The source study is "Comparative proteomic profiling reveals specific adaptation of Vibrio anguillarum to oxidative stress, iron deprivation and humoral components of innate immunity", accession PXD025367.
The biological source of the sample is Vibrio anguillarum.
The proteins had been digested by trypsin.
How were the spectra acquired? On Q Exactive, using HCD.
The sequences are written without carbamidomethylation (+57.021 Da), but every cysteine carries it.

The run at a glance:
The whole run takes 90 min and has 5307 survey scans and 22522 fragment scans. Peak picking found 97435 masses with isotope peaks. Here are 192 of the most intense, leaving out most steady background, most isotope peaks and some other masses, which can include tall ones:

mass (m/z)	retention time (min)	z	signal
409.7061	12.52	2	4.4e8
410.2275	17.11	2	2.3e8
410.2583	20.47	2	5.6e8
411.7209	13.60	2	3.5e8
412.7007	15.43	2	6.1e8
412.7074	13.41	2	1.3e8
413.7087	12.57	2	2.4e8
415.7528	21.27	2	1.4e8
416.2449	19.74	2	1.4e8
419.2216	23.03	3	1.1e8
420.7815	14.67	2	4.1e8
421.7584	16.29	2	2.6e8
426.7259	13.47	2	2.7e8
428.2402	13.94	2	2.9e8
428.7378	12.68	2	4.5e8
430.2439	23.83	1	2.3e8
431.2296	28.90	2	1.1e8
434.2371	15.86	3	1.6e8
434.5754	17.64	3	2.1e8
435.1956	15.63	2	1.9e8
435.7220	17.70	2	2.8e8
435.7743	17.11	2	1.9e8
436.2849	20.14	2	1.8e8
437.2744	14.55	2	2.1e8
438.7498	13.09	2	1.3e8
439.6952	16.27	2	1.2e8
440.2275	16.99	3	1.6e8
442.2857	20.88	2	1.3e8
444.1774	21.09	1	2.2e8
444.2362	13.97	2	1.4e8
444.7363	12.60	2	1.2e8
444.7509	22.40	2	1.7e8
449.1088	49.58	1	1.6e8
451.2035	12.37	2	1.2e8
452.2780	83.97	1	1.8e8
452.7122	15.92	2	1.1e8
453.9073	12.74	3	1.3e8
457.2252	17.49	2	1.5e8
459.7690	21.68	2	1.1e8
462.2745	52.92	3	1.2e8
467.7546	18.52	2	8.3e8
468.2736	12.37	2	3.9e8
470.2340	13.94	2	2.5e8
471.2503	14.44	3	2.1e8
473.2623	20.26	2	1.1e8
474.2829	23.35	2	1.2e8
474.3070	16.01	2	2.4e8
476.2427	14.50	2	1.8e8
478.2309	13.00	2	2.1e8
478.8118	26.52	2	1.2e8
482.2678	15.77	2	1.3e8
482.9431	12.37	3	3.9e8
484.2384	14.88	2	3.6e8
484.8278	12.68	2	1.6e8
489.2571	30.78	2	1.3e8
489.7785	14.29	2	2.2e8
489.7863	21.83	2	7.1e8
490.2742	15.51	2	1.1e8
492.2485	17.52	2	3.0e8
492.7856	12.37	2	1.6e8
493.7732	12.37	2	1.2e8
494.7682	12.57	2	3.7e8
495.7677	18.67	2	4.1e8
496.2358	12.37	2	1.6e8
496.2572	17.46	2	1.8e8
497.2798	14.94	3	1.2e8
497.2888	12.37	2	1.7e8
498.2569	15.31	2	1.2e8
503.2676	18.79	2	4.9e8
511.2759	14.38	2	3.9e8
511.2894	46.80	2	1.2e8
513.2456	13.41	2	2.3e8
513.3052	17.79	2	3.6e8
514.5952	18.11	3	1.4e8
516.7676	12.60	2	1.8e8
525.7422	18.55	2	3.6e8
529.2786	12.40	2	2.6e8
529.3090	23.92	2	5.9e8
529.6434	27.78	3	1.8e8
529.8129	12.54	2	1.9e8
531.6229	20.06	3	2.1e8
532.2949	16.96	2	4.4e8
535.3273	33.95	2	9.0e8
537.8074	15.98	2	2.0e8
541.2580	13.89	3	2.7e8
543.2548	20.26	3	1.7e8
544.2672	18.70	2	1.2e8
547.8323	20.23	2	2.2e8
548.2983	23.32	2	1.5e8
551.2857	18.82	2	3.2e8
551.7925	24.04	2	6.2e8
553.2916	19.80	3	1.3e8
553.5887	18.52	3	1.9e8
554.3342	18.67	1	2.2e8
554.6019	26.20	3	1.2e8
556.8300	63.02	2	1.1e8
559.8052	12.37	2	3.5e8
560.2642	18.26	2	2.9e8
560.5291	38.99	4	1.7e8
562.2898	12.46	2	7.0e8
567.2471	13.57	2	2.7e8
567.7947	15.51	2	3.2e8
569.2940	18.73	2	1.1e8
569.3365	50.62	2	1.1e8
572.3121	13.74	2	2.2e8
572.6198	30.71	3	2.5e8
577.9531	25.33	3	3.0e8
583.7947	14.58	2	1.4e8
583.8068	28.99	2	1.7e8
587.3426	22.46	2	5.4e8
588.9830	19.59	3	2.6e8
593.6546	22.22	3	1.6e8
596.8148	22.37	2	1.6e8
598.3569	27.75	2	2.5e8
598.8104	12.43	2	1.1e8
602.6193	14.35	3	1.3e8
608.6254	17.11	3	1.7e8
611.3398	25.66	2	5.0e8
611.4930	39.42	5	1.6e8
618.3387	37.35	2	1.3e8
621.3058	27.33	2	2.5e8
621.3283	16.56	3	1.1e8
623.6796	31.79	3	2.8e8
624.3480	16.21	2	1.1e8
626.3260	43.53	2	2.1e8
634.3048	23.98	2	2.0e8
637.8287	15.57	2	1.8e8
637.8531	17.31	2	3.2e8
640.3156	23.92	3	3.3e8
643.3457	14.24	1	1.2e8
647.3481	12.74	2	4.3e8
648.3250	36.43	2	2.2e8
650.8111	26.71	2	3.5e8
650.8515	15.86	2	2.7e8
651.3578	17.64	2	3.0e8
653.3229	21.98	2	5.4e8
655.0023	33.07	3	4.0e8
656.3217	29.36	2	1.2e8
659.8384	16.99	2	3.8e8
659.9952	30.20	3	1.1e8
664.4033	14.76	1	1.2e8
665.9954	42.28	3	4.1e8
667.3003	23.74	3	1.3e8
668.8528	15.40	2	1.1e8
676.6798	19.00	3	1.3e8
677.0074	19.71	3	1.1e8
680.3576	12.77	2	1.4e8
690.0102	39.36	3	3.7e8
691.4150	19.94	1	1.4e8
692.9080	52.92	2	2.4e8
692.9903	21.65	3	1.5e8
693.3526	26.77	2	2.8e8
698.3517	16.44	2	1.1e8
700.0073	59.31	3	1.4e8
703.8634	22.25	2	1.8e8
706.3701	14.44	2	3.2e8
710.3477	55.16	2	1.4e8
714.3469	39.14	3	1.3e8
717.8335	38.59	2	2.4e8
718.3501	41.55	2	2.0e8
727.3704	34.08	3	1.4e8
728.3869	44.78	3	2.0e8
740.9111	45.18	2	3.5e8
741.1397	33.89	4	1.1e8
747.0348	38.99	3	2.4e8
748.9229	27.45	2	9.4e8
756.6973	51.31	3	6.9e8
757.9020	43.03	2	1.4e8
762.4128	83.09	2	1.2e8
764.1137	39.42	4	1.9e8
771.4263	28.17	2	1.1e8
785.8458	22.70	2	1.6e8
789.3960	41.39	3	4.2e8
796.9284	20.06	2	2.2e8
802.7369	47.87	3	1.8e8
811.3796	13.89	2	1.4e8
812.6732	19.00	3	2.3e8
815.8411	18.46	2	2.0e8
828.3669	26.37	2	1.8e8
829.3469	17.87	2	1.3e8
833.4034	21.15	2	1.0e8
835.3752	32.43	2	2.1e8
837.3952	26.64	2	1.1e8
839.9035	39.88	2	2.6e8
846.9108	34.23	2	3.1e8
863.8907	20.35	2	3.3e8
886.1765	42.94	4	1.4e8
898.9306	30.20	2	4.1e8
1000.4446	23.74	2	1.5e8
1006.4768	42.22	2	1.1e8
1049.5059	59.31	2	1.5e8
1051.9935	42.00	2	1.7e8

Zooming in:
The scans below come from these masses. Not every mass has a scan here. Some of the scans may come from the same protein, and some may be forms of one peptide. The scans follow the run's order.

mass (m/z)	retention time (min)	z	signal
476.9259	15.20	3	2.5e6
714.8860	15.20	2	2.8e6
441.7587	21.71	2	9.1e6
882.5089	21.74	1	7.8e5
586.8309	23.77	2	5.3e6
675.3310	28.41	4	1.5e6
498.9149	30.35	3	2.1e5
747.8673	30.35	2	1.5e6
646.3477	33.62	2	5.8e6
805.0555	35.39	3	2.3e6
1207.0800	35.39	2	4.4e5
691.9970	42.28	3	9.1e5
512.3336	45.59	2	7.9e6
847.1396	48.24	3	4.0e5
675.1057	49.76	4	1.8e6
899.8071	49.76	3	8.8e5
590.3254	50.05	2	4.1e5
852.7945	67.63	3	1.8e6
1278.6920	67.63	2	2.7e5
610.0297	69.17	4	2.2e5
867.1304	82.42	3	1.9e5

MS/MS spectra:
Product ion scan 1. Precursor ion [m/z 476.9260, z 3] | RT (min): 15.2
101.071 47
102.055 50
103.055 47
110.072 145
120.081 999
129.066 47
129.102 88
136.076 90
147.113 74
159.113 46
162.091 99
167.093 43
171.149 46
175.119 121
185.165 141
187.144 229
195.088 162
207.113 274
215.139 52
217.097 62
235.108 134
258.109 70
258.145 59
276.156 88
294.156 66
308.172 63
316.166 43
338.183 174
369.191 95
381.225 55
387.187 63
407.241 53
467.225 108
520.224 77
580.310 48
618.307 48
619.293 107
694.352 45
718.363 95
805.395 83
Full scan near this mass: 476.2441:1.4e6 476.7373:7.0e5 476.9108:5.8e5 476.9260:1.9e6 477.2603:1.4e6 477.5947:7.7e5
Interpreted peaks:
175.119,y1 +R
338.183,y2 +Y
467.225,y3 +E
580.310,y4 +L
694.352,y5 +N
407.241,b4
185.165,a2
258.145,int VAS
294.156,int GHV
308.172,int IGH
102.055,immonium E
110.072,immonium H
136.076,immonium Y
Best match: VIGHVASANLEYR (prob. 99%)
Source protein: ATP synthase gamma chain (atpG, A0A191W7G4)

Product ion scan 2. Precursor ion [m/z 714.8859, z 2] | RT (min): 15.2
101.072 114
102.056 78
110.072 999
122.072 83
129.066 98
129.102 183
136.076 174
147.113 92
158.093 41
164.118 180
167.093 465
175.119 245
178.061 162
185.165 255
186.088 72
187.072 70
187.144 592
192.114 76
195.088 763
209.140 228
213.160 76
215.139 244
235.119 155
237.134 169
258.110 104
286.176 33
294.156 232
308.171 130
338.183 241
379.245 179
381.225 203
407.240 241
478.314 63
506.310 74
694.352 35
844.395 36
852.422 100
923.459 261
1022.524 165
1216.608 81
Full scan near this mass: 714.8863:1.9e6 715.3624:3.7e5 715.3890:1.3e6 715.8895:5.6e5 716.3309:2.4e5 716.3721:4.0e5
The same neutral mass as scan 1, at another charge and at about the same time. The peaks in common include that scan's b4, y1, y2 and y5.
Interpreted peaks:
175.119,y1 +R
338.183,y2 +Y
694.352,y5 +NLE
852.422,y7 +SA
923.459,y8 +A
1022.524,y9 +V
1216.608,y11 +GH
213.160,b2 +VI
407.240,b4 +GH
506.310,b5 +V
158.093,y1-NH3
185.165,a2
379.245,a4
478.314,a5
294.156,int GHV
308.171,int IGH
102.056,immonium E
110.072,immonium H
136.076,immonium Y
Best match: VIGHVASANLEYR (prob. 99%)
Source protein: ATP synthase gamma chain (atpG, A0A191W7G4)

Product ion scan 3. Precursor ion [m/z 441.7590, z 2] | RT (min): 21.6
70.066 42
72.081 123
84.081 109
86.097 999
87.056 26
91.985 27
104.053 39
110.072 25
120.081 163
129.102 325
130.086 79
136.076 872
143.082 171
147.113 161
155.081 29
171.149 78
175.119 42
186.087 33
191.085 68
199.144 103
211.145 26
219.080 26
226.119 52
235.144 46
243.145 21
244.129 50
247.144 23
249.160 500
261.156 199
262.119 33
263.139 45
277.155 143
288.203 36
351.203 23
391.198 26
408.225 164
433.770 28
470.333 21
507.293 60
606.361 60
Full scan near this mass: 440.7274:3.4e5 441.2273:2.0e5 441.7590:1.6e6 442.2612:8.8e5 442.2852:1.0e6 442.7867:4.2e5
Interpreted peaks:
147.113,y1 +K
261.156,y2 +N
408.225,y3 +F
507.293,y4 +V
606.361,y5 +V
277.155,b2 +LY
129.102,y1-H2O
130.086,y1-NH3
243.145,y2-H2O
244.129,y2-NH3
391.198,y3-NH3
249.160,a2
171.149,int VV-CO
199.144,int VV
235.144,int YV-CO
247.144,int VF
262.119,int FN
263.139,int YV
72.081,immonium V
84.081,immonium K-NH3
86.097,immonium L/I
87.056,immonium N
120.081,immonium F
136.076,immonium Y
Best match: LYVVFNK (prob. 99%)
Source protein: ATP synthase gamma chain (atpG, A0A191W7G4)

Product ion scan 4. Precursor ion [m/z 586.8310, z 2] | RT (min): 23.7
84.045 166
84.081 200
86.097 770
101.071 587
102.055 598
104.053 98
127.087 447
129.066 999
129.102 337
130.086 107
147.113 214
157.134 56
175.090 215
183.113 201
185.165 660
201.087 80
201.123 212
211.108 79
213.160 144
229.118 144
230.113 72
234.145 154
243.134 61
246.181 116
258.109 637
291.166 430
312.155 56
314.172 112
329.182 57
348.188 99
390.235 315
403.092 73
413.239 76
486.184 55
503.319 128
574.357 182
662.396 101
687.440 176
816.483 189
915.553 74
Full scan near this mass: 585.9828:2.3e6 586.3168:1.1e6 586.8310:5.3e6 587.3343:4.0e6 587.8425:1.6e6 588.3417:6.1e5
Interpreted peaks:
147.113,y1 +K
234.145,y2 +S
291.166,y3 +G
390.235,y4 +V
503.319,y5 +I
574.357,y6 +A
687.440,y7 +L
816.483,y8 +E
915.553,y9 +V
129.066,b2 +GA
258.109,b3 +E
129.102,y1-H2O
130.086,y1-NH3
101.071,a2
230.113,a3
185.165,int IV-CO
201.087,int AE
201.123,int EV-CO
211.108,int EV-H2O
213.160,int IV
229.118,int EV
243.134,int EL
314.172,int ELA
413.239,int VELA
84.045,immonium E-H2O
84.081,immonium K-NH3
86.097,immonium L/I
102.055,immonium E
Best match: GAEVELAIVGSK (prob. 99%)
Source protein: ATP synthase gamma chain (atpG, A0A191W7G4)

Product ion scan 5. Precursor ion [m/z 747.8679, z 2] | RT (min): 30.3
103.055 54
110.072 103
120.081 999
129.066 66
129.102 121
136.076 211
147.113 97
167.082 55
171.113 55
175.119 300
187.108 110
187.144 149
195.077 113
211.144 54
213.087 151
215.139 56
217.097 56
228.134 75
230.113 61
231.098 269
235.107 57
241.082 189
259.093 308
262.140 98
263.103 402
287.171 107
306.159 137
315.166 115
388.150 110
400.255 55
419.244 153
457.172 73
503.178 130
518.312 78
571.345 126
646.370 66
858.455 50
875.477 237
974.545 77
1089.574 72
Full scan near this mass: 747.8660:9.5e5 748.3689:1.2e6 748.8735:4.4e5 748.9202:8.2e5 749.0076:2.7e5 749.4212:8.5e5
Interpreted peaks:
175.119,y1 +R
306.159,y2 +M
419.244,y3 +L
518.312,y4 +V
646.370,y5 +Q
875.477,y7 +QT
974.545,y8 +V
1089.574,y9 +D
259.093,b2 +EE
858.455,y7-NH3
241.082,b2-H2O
388.150,b3-H2O
503.178,b4-H2O
231.098,a2
228.134,int VQ
230.113,int QT
235.107,int FD-CO
263.103,int FD
120.081,immonium F
Best match: EEFDVQTQVLMR (prob. 99%)
Source protein: Ubiquinone biosynthesis accessory factor UbiK (ubiK, A0ABD4QW69)

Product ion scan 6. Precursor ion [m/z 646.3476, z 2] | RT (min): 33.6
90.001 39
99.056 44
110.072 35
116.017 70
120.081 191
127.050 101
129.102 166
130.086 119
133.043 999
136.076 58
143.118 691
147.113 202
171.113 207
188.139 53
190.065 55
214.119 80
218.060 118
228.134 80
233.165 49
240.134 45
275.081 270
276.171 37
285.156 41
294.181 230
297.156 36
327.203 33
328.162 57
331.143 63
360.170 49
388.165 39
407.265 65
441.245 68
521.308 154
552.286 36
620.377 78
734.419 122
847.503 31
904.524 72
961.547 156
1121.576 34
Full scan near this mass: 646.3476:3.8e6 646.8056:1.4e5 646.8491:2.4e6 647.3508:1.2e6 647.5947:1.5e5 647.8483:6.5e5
Interpreted peaks:
147.113,y1 +K
294.181,y2 +F
407.265,y3 +L
521.308,y4 +N
620.377,y5 +V
734.419,y6 +N
847.503,y7 +L
904.524,y8 +G
961.547,y9 +G
1121.576,y10 +C
171.113,b2 +GL
331.143,b3 +C
388.165,b4 +G
129.102,y1-H2O
130.086,y1-NH3
276.171,y2-H2O
143.118,a2
360.170,a4
190.065,int CG-CO
214.119,int NV
218.060,int CG
228.134,int LN
275.081,int CGG
285.156,int GLN
327.203,int LNV
328.162,int NVN
441.245,int LNVN
120.081,immonium F
133.043,immonium C(cam)
Best match: GLCGGLNVNLFK (prob. 99%)
Source protein: ATP synthase gamma chain (atpG, A0A191W7G4)

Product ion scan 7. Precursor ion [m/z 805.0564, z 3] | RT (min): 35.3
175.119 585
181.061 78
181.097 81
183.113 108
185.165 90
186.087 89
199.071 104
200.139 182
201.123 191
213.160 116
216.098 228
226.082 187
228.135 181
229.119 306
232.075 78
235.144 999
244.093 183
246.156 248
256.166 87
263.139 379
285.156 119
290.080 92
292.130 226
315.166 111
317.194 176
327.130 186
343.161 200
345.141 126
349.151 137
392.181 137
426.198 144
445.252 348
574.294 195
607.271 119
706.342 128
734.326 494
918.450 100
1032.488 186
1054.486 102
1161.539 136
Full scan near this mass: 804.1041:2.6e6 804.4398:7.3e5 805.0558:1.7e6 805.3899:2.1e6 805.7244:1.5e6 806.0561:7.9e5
Interpreted peaks:
175.119,y1 +R
246.156,y2 +A
317.194,y3 +A
445.252,y4 +Q
574.294,y5 +E
734.326,y6 +C
918.450,y8 +LA
1032.488,y9 +N
1161.539,y10 +E
263.139,b2 +YV
392.181,b3 +E
607.271,b5 +SQ
706.342,b6 +V
1054.486,b9 +YQG
235.144,a2
186.087,int QG
200.139,int QV-CO
201.123,int VE-CO
216.098,int SQ
226.082,int EN-H2O
228.135,int QV
229.119,int VE
232.075,int AC
244.093,int EN
256.166,int GVV
285.156,int QGV
290.080,int CE
292.130,int YQ
315.166,int SQV
327.130,int ESQ-H2O
343.161,int VEN
345.141,int ESQ
349.151,int YQG
Best match: YVESQVYQGVVENLACEQAAR (prob. 99%)
Source protein: ATP synthase gamma chain (atpG, A0A191W7G4)

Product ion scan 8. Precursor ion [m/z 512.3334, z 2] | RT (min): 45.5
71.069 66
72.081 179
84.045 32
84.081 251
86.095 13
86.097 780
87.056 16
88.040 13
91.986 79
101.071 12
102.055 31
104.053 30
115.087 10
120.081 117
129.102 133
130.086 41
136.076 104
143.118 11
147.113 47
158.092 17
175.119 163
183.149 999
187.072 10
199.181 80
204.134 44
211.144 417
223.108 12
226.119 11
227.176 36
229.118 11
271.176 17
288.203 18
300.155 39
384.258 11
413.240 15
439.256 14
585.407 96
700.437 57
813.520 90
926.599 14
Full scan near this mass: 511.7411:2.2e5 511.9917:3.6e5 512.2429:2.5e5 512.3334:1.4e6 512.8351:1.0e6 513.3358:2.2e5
Interpreted peaks:
175.119,y1 +R
288.203,y2 +L
585.407,y5 +ALL
700.437,y6 +D
813.520,y7 +L
926.599,y8 +L
211.144,b2 +PL
439.256,b4 +LD
158.092,y1-NH3
271.176,y2-NH3
384.258,y3-NH3
183.149,a2
187.072,int DA
199.181,int LL-CO
227.176,int LL
229.118,int LD
300.155,int LDA
413.240,int LLDA
86.097,immonium L/I
88.040,immonium D
Best match: PLLDALLLR (prob. 99%)
Source protein: ATP synthase gamma chain (atpG, A0A191W7G4)

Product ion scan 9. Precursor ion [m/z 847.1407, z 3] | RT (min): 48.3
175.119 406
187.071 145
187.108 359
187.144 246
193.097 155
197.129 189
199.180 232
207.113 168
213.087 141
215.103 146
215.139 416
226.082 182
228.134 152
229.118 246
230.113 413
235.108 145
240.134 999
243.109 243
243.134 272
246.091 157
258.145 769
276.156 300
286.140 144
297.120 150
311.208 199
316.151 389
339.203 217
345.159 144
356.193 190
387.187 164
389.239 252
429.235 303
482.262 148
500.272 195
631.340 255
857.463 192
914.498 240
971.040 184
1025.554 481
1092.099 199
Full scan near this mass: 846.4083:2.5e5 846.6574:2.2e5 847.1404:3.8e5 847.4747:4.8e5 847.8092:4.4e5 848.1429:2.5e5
Interpreted peaks:
276.156,y2 +EK
389.239,y3 +I
631.340,y5 +NQ
914.498,y16(2+)
971.040,y17(2+) +I
1092.099,y19(2+) +EI
258.145,b3 +VAS
500.272,y4-NH3
240.134,b3-H2O
339.203,b4-H2O
316.151,int SVE
356.193,int INQ
387.187,int ASVE
429.235,int SVEI
Best match: VASVEIIVDSDRPISTLINQIEK (prob. 90%)
Source protein: Acetolactate synthase 2 small subunit (ilvM, A0A191W0H0)

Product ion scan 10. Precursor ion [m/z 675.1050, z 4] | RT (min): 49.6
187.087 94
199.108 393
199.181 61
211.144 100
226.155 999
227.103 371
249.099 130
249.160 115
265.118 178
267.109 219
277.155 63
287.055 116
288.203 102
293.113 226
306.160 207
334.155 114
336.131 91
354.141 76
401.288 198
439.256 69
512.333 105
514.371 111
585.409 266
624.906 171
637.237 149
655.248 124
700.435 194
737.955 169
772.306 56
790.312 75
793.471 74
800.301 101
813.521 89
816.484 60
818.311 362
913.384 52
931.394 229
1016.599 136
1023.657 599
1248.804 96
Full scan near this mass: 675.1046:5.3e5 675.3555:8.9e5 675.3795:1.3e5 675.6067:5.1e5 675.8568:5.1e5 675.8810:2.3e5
Relative to scan 8, the neutral mass is about 1673.74 Da heavier. Shared peaks include that scan's y2, y5, y6 and y7.
Interpreted peaks:
288.203,y2 +LR
401.288,y3 +L
514.371,y4 +L
585.409,y5 +A
700.435,y6 +D
813.521,y7 +L
1023.657,y9 +PL
512.333,y9(2+)
1248.804,y11 +PK
624.906,y11(2+)
737.955,y13(2+) +PE
267.109,b2 +EH
354.141,b3 +S
655.248,b5 +WD
818.311,b6 +Y
931.394,b7 +I
793.471,y14-H2O(2+)
249.099,b2-H2O
336.131,b3-H2O
637.237,b5-H2O
800.301,b6-H2O
913.384,b7-H2O
790.312,a6
199.108,int EP-CO
211.144,int PL
226.155,int PK
227.103,int EP
249.160,int YI-CO
265.118,int YE-CO
277.155,int YI
293.113,int YE
439.256,int PLLD
Best match: EHSWDYIYEPEPKPLLDALLLR (prob. 99%)
Source protein: ATP synthase gamma chain (atpG, A0A191W7G4)

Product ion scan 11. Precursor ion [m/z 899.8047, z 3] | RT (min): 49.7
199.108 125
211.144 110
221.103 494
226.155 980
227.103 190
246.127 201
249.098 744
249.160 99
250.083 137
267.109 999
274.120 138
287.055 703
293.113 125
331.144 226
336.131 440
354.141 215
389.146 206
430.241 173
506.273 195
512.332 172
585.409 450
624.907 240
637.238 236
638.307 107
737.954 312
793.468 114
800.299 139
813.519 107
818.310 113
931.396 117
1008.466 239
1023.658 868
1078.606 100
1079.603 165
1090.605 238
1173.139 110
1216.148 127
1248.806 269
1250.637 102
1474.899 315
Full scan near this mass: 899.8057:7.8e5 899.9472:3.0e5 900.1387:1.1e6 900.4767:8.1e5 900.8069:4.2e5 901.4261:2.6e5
The same neutral mass as scan 10, in a different charge state and at about the same time. Shared peaks include scan 10's b7, y5, y7, y9, y9(2+), y11, y11(2+) and y13(2+).
Interpreted peaks:
585.409,y5
813.519,y7 +LD
1023.658,y9 +PL
512.332,y9(2+)
1248.806,y11 +PK
624.907,y11(2+)
1474.899,y13 +PE
737.954,y13(2+)
1079.603,y18(2+)
1216.148,y20(2+) +SW
267.109,b2 +EH
354.141,b3 +S
818.310,b6 +WDY
931.396,b7 +I
793.468,y14-H2O(2+)
249.098,b2-H2O
336.131,b3-H2O
637.238,b5-H2O
800.299,b6-H2O
199.108,int EP-CO
211.144,int PL
226.155,int PK
227.103,int EP
274.120,int SW
293.113,int YE
389.146,int SWD
Best match: EHSWDYIYEPEPKPLLDALLLR (prob. 90%)
Source protein: ATP synthase gamma chain (atpG, A0A191W7G4)

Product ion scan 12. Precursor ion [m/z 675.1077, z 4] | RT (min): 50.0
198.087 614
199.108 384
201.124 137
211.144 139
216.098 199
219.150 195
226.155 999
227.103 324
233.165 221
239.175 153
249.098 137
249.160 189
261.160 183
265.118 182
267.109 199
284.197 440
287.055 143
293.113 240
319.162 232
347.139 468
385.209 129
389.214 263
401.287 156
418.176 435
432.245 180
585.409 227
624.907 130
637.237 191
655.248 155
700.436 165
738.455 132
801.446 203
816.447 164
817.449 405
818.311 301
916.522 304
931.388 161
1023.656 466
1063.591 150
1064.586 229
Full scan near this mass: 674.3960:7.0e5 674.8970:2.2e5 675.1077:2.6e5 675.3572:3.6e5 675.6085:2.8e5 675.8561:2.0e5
The same neutral mass as scan 11, in a different charge state and at about the same time. The peaks in common include scan 11's b2, b6, b7, y5, y9 and y11(2+).
Interpreted peaks:
401.287,y3 +LLR
585.409,y5 +AL
700.436,y6 +D
1023.656,y9 +PLL
624.907,y11(2+) +PK
267.109,b2 +EH
655.248,b5 +SWD
818.311,b6 +Y
931.388,b7 +I
249.098,b2-H2O
637.237,b5-H2O
Best match: EHSWDYIYEPEPKPLLDALLLR (prob. 90%)
Source protein: ATP synthase gamma chain (atpG, A0A191W7G4)

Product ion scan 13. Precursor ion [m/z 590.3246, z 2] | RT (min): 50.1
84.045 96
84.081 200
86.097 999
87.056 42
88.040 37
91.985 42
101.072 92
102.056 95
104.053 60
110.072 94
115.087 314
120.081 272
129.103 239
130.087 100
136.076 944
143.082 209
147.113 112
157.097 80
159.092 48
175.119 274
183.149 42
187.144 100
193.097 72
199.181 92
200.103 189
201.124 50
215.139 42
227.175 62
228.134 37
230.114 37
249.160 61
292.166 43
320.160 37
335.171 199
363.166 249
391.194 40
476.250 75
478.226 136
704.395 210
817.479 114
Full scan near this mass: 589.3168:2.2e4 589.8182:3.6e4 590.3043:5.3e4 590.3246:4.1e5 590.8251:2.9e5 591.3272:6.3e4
Interpreted peaks:
175.119,y1 +R
391.194,y3 +TD
478.226,y4 +S
704.395,y6 +II
817.479,y7 +I
143.082,b1 +(+43.01)-V
200.103,b2 +G
363.166,b3 +Y
476.250,b4 +I
115.087,a1
335.171,a3
199.181,int II-CO
201.124,int IS
227.175,int II
86.097,immonium L/I
88.040,immonium D
136.076,immonium Y
Best match: (+43.01)-VGYIIISTDR (prob. 85%)
Source protein: ATP synthase gamma chain (atpG, A0A191W7G4)

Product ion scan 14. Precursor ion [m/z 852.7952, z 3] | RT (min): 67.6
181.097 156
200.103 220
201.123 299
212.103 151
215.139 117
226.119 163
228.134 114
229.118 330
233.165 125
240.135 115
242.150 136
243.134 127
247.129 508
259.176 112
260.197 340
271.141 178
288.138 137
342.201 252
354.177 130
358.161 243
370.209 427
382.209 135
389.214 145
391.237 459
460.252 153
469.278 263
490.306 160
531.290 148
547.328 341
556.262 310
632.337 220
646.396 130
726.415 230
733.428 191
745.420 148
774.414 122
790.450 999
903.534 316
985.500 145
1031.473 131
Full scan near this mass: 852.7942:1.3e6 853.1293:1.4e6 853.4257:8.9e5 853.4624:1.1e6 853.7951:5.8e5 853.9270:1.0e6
Interpreted peaks:
260.197,y2 +LK
391.237,y3 +M
490.306,y4 +V
547.328,y5 +G
646.396,y6 +V
733.428,y7 +S
790.450,y8 +G
903.534,y9 +I
242.150,b3 +VAA
370.209,b4 +Q
469.278,b5 +V
726.415,b8 +SGL
985.500,b11 +GDS
200.103,int AQ
201.123,int DL-CO
215.139,int TL
228.134,int QV
229.118,int DL
243.134,int LE
271.141,int AAQ
288.138,int GVM
342.201,int DLI
358.161,int LED
556.262,int PTLED
Best match: VAAQVSGLGDSPTLEDLIGSVGVMLK (prob. 99%)
Source protein: ATP synthase gamma chain (atpG, A0A191W7G4)

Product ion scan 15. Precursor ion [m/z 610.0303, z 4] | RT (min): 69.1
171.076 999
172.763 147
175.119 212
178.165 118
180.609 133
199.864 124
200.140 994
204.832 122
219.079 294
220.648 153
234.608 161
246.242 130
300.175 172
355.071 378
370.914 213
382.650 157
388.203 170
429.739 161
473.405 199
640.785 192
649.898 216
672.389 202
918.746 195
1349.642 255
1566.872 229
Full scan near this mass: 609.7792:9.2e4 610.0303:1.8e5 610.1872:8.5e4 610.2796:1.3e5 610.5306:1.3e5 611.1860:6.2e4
Interpreted peaks: none made
Best match: no confident match

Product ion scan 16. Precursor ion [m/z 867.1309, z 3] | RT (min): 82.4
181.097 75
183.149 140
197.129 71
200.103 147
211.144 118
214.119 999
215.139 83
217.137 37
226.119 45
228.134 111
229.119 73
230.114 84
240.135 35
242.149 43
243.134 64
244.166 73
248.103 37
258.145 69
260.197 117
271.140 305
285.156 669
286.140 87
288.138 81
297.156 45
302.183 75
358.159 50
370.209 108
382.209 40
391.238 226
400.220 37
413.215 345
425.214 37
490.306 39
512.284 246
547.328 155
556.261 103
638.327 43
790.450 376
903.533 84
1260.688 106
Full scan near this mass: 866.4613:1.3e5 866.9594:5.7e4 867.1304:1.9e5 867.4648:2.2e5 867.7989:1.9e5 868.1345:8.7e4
Interpreted peaks:
260.197,y2 +LK
391.238,y3 +M
490.306,y4 +V
547.328,y5 +G
790.450,y8 +GSV
903.533,y9 +I
1260.688,y12 +EDL
214.119,b2 +(+43.01)-VA
285.156,b3 +A
413.215,b4 +Q
512.284,b5 +V
638.327,b7-H2O
197.129,int TL-H2O
200.103,int AQ
215.139,int TL
228.134,int QV
229.119,int DL
240.135,int SGL-H2O
243.134,int LE
258.145,int SGL
271.140,int AAQ
286.140,int LGD
288.138,int GVM
358.159,int LED
370.209,int AAQV
556.261,int PTLED
Best match: (+43.01)-VAAQVSGLGDSPTLEDLIGSVGVMLK (prob. 40%)
Source protein: ATP synthase gamma chain (atpG, A0A191W7G4), if the peptide is right

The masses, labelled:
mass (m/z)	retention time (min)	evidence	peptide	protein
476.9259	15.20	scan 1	VIGHVASANLEYR	atpG
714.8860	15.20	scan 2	VIGHVASANLEYR	atpG
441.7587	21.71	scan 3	LYVVFNK	atpG
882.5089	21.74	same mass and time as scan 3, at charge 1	LYVVFNK	atpG
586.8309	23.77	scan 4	GAEVELAIVGSK	atpG
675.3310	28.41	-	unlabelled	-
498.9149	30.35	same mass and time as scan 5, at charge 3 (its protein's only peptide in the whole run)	EEFDVQTQVLMR	ubiK (rests on one peptide)
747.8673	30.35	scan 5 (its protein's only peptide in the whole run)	EEFDVQTQVLMR	ubiK (rests on one peptide)
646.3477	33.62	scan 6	GLCGGLNVNLFK	atpG
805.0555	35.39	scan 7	YVESQVYQGVVENLACEQAAR	atpG
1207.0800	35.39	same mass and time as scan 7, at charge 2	YVESQVYQGVVENLACEQAAR	atpG
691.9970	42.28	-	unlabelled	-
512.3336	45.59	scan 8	PLLDALLLR	atpG
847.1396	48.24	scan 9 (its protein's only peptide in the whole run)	VASVEIIVDSDRPISTLINQIEK	ilvM (rests on one peptide)
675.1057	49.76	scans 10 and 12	EHSWDYIYEPEPKPLLDALLLR	atpG
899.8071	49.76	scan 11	EHSWDYIYEPEPKPLLDALLLR	atpG
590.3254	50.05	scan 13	(+43.01)-VGYIIISTDR	atpG
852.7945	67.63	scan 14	VAAQVSGLGDSPTLEDLIGSVGVMLK	atpG
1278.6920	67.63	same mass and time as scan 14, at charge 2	VAAQVSGLGDSPTLEDLIGSVGVMLK	atpG
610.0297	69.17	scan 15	unlabelled	-
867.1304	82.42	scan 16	(+43.01)-VAAQVSGLGDSPTLEDLIGSVGVMLK (only a guess)	atpG, if the peptide is right

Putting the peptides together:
- Scans 1, 2, 3, 4, 6, 7, 8, 10, 11, 12, 13 and 14: 9 peptides of ATP synthase gamma chain (atpG, A0A191W7G4). These scans cover residues 52-64, 76-97, 110-121, 133-158, 168-174 and 202-244 of its 288 residues. Scan 16 may belong here too.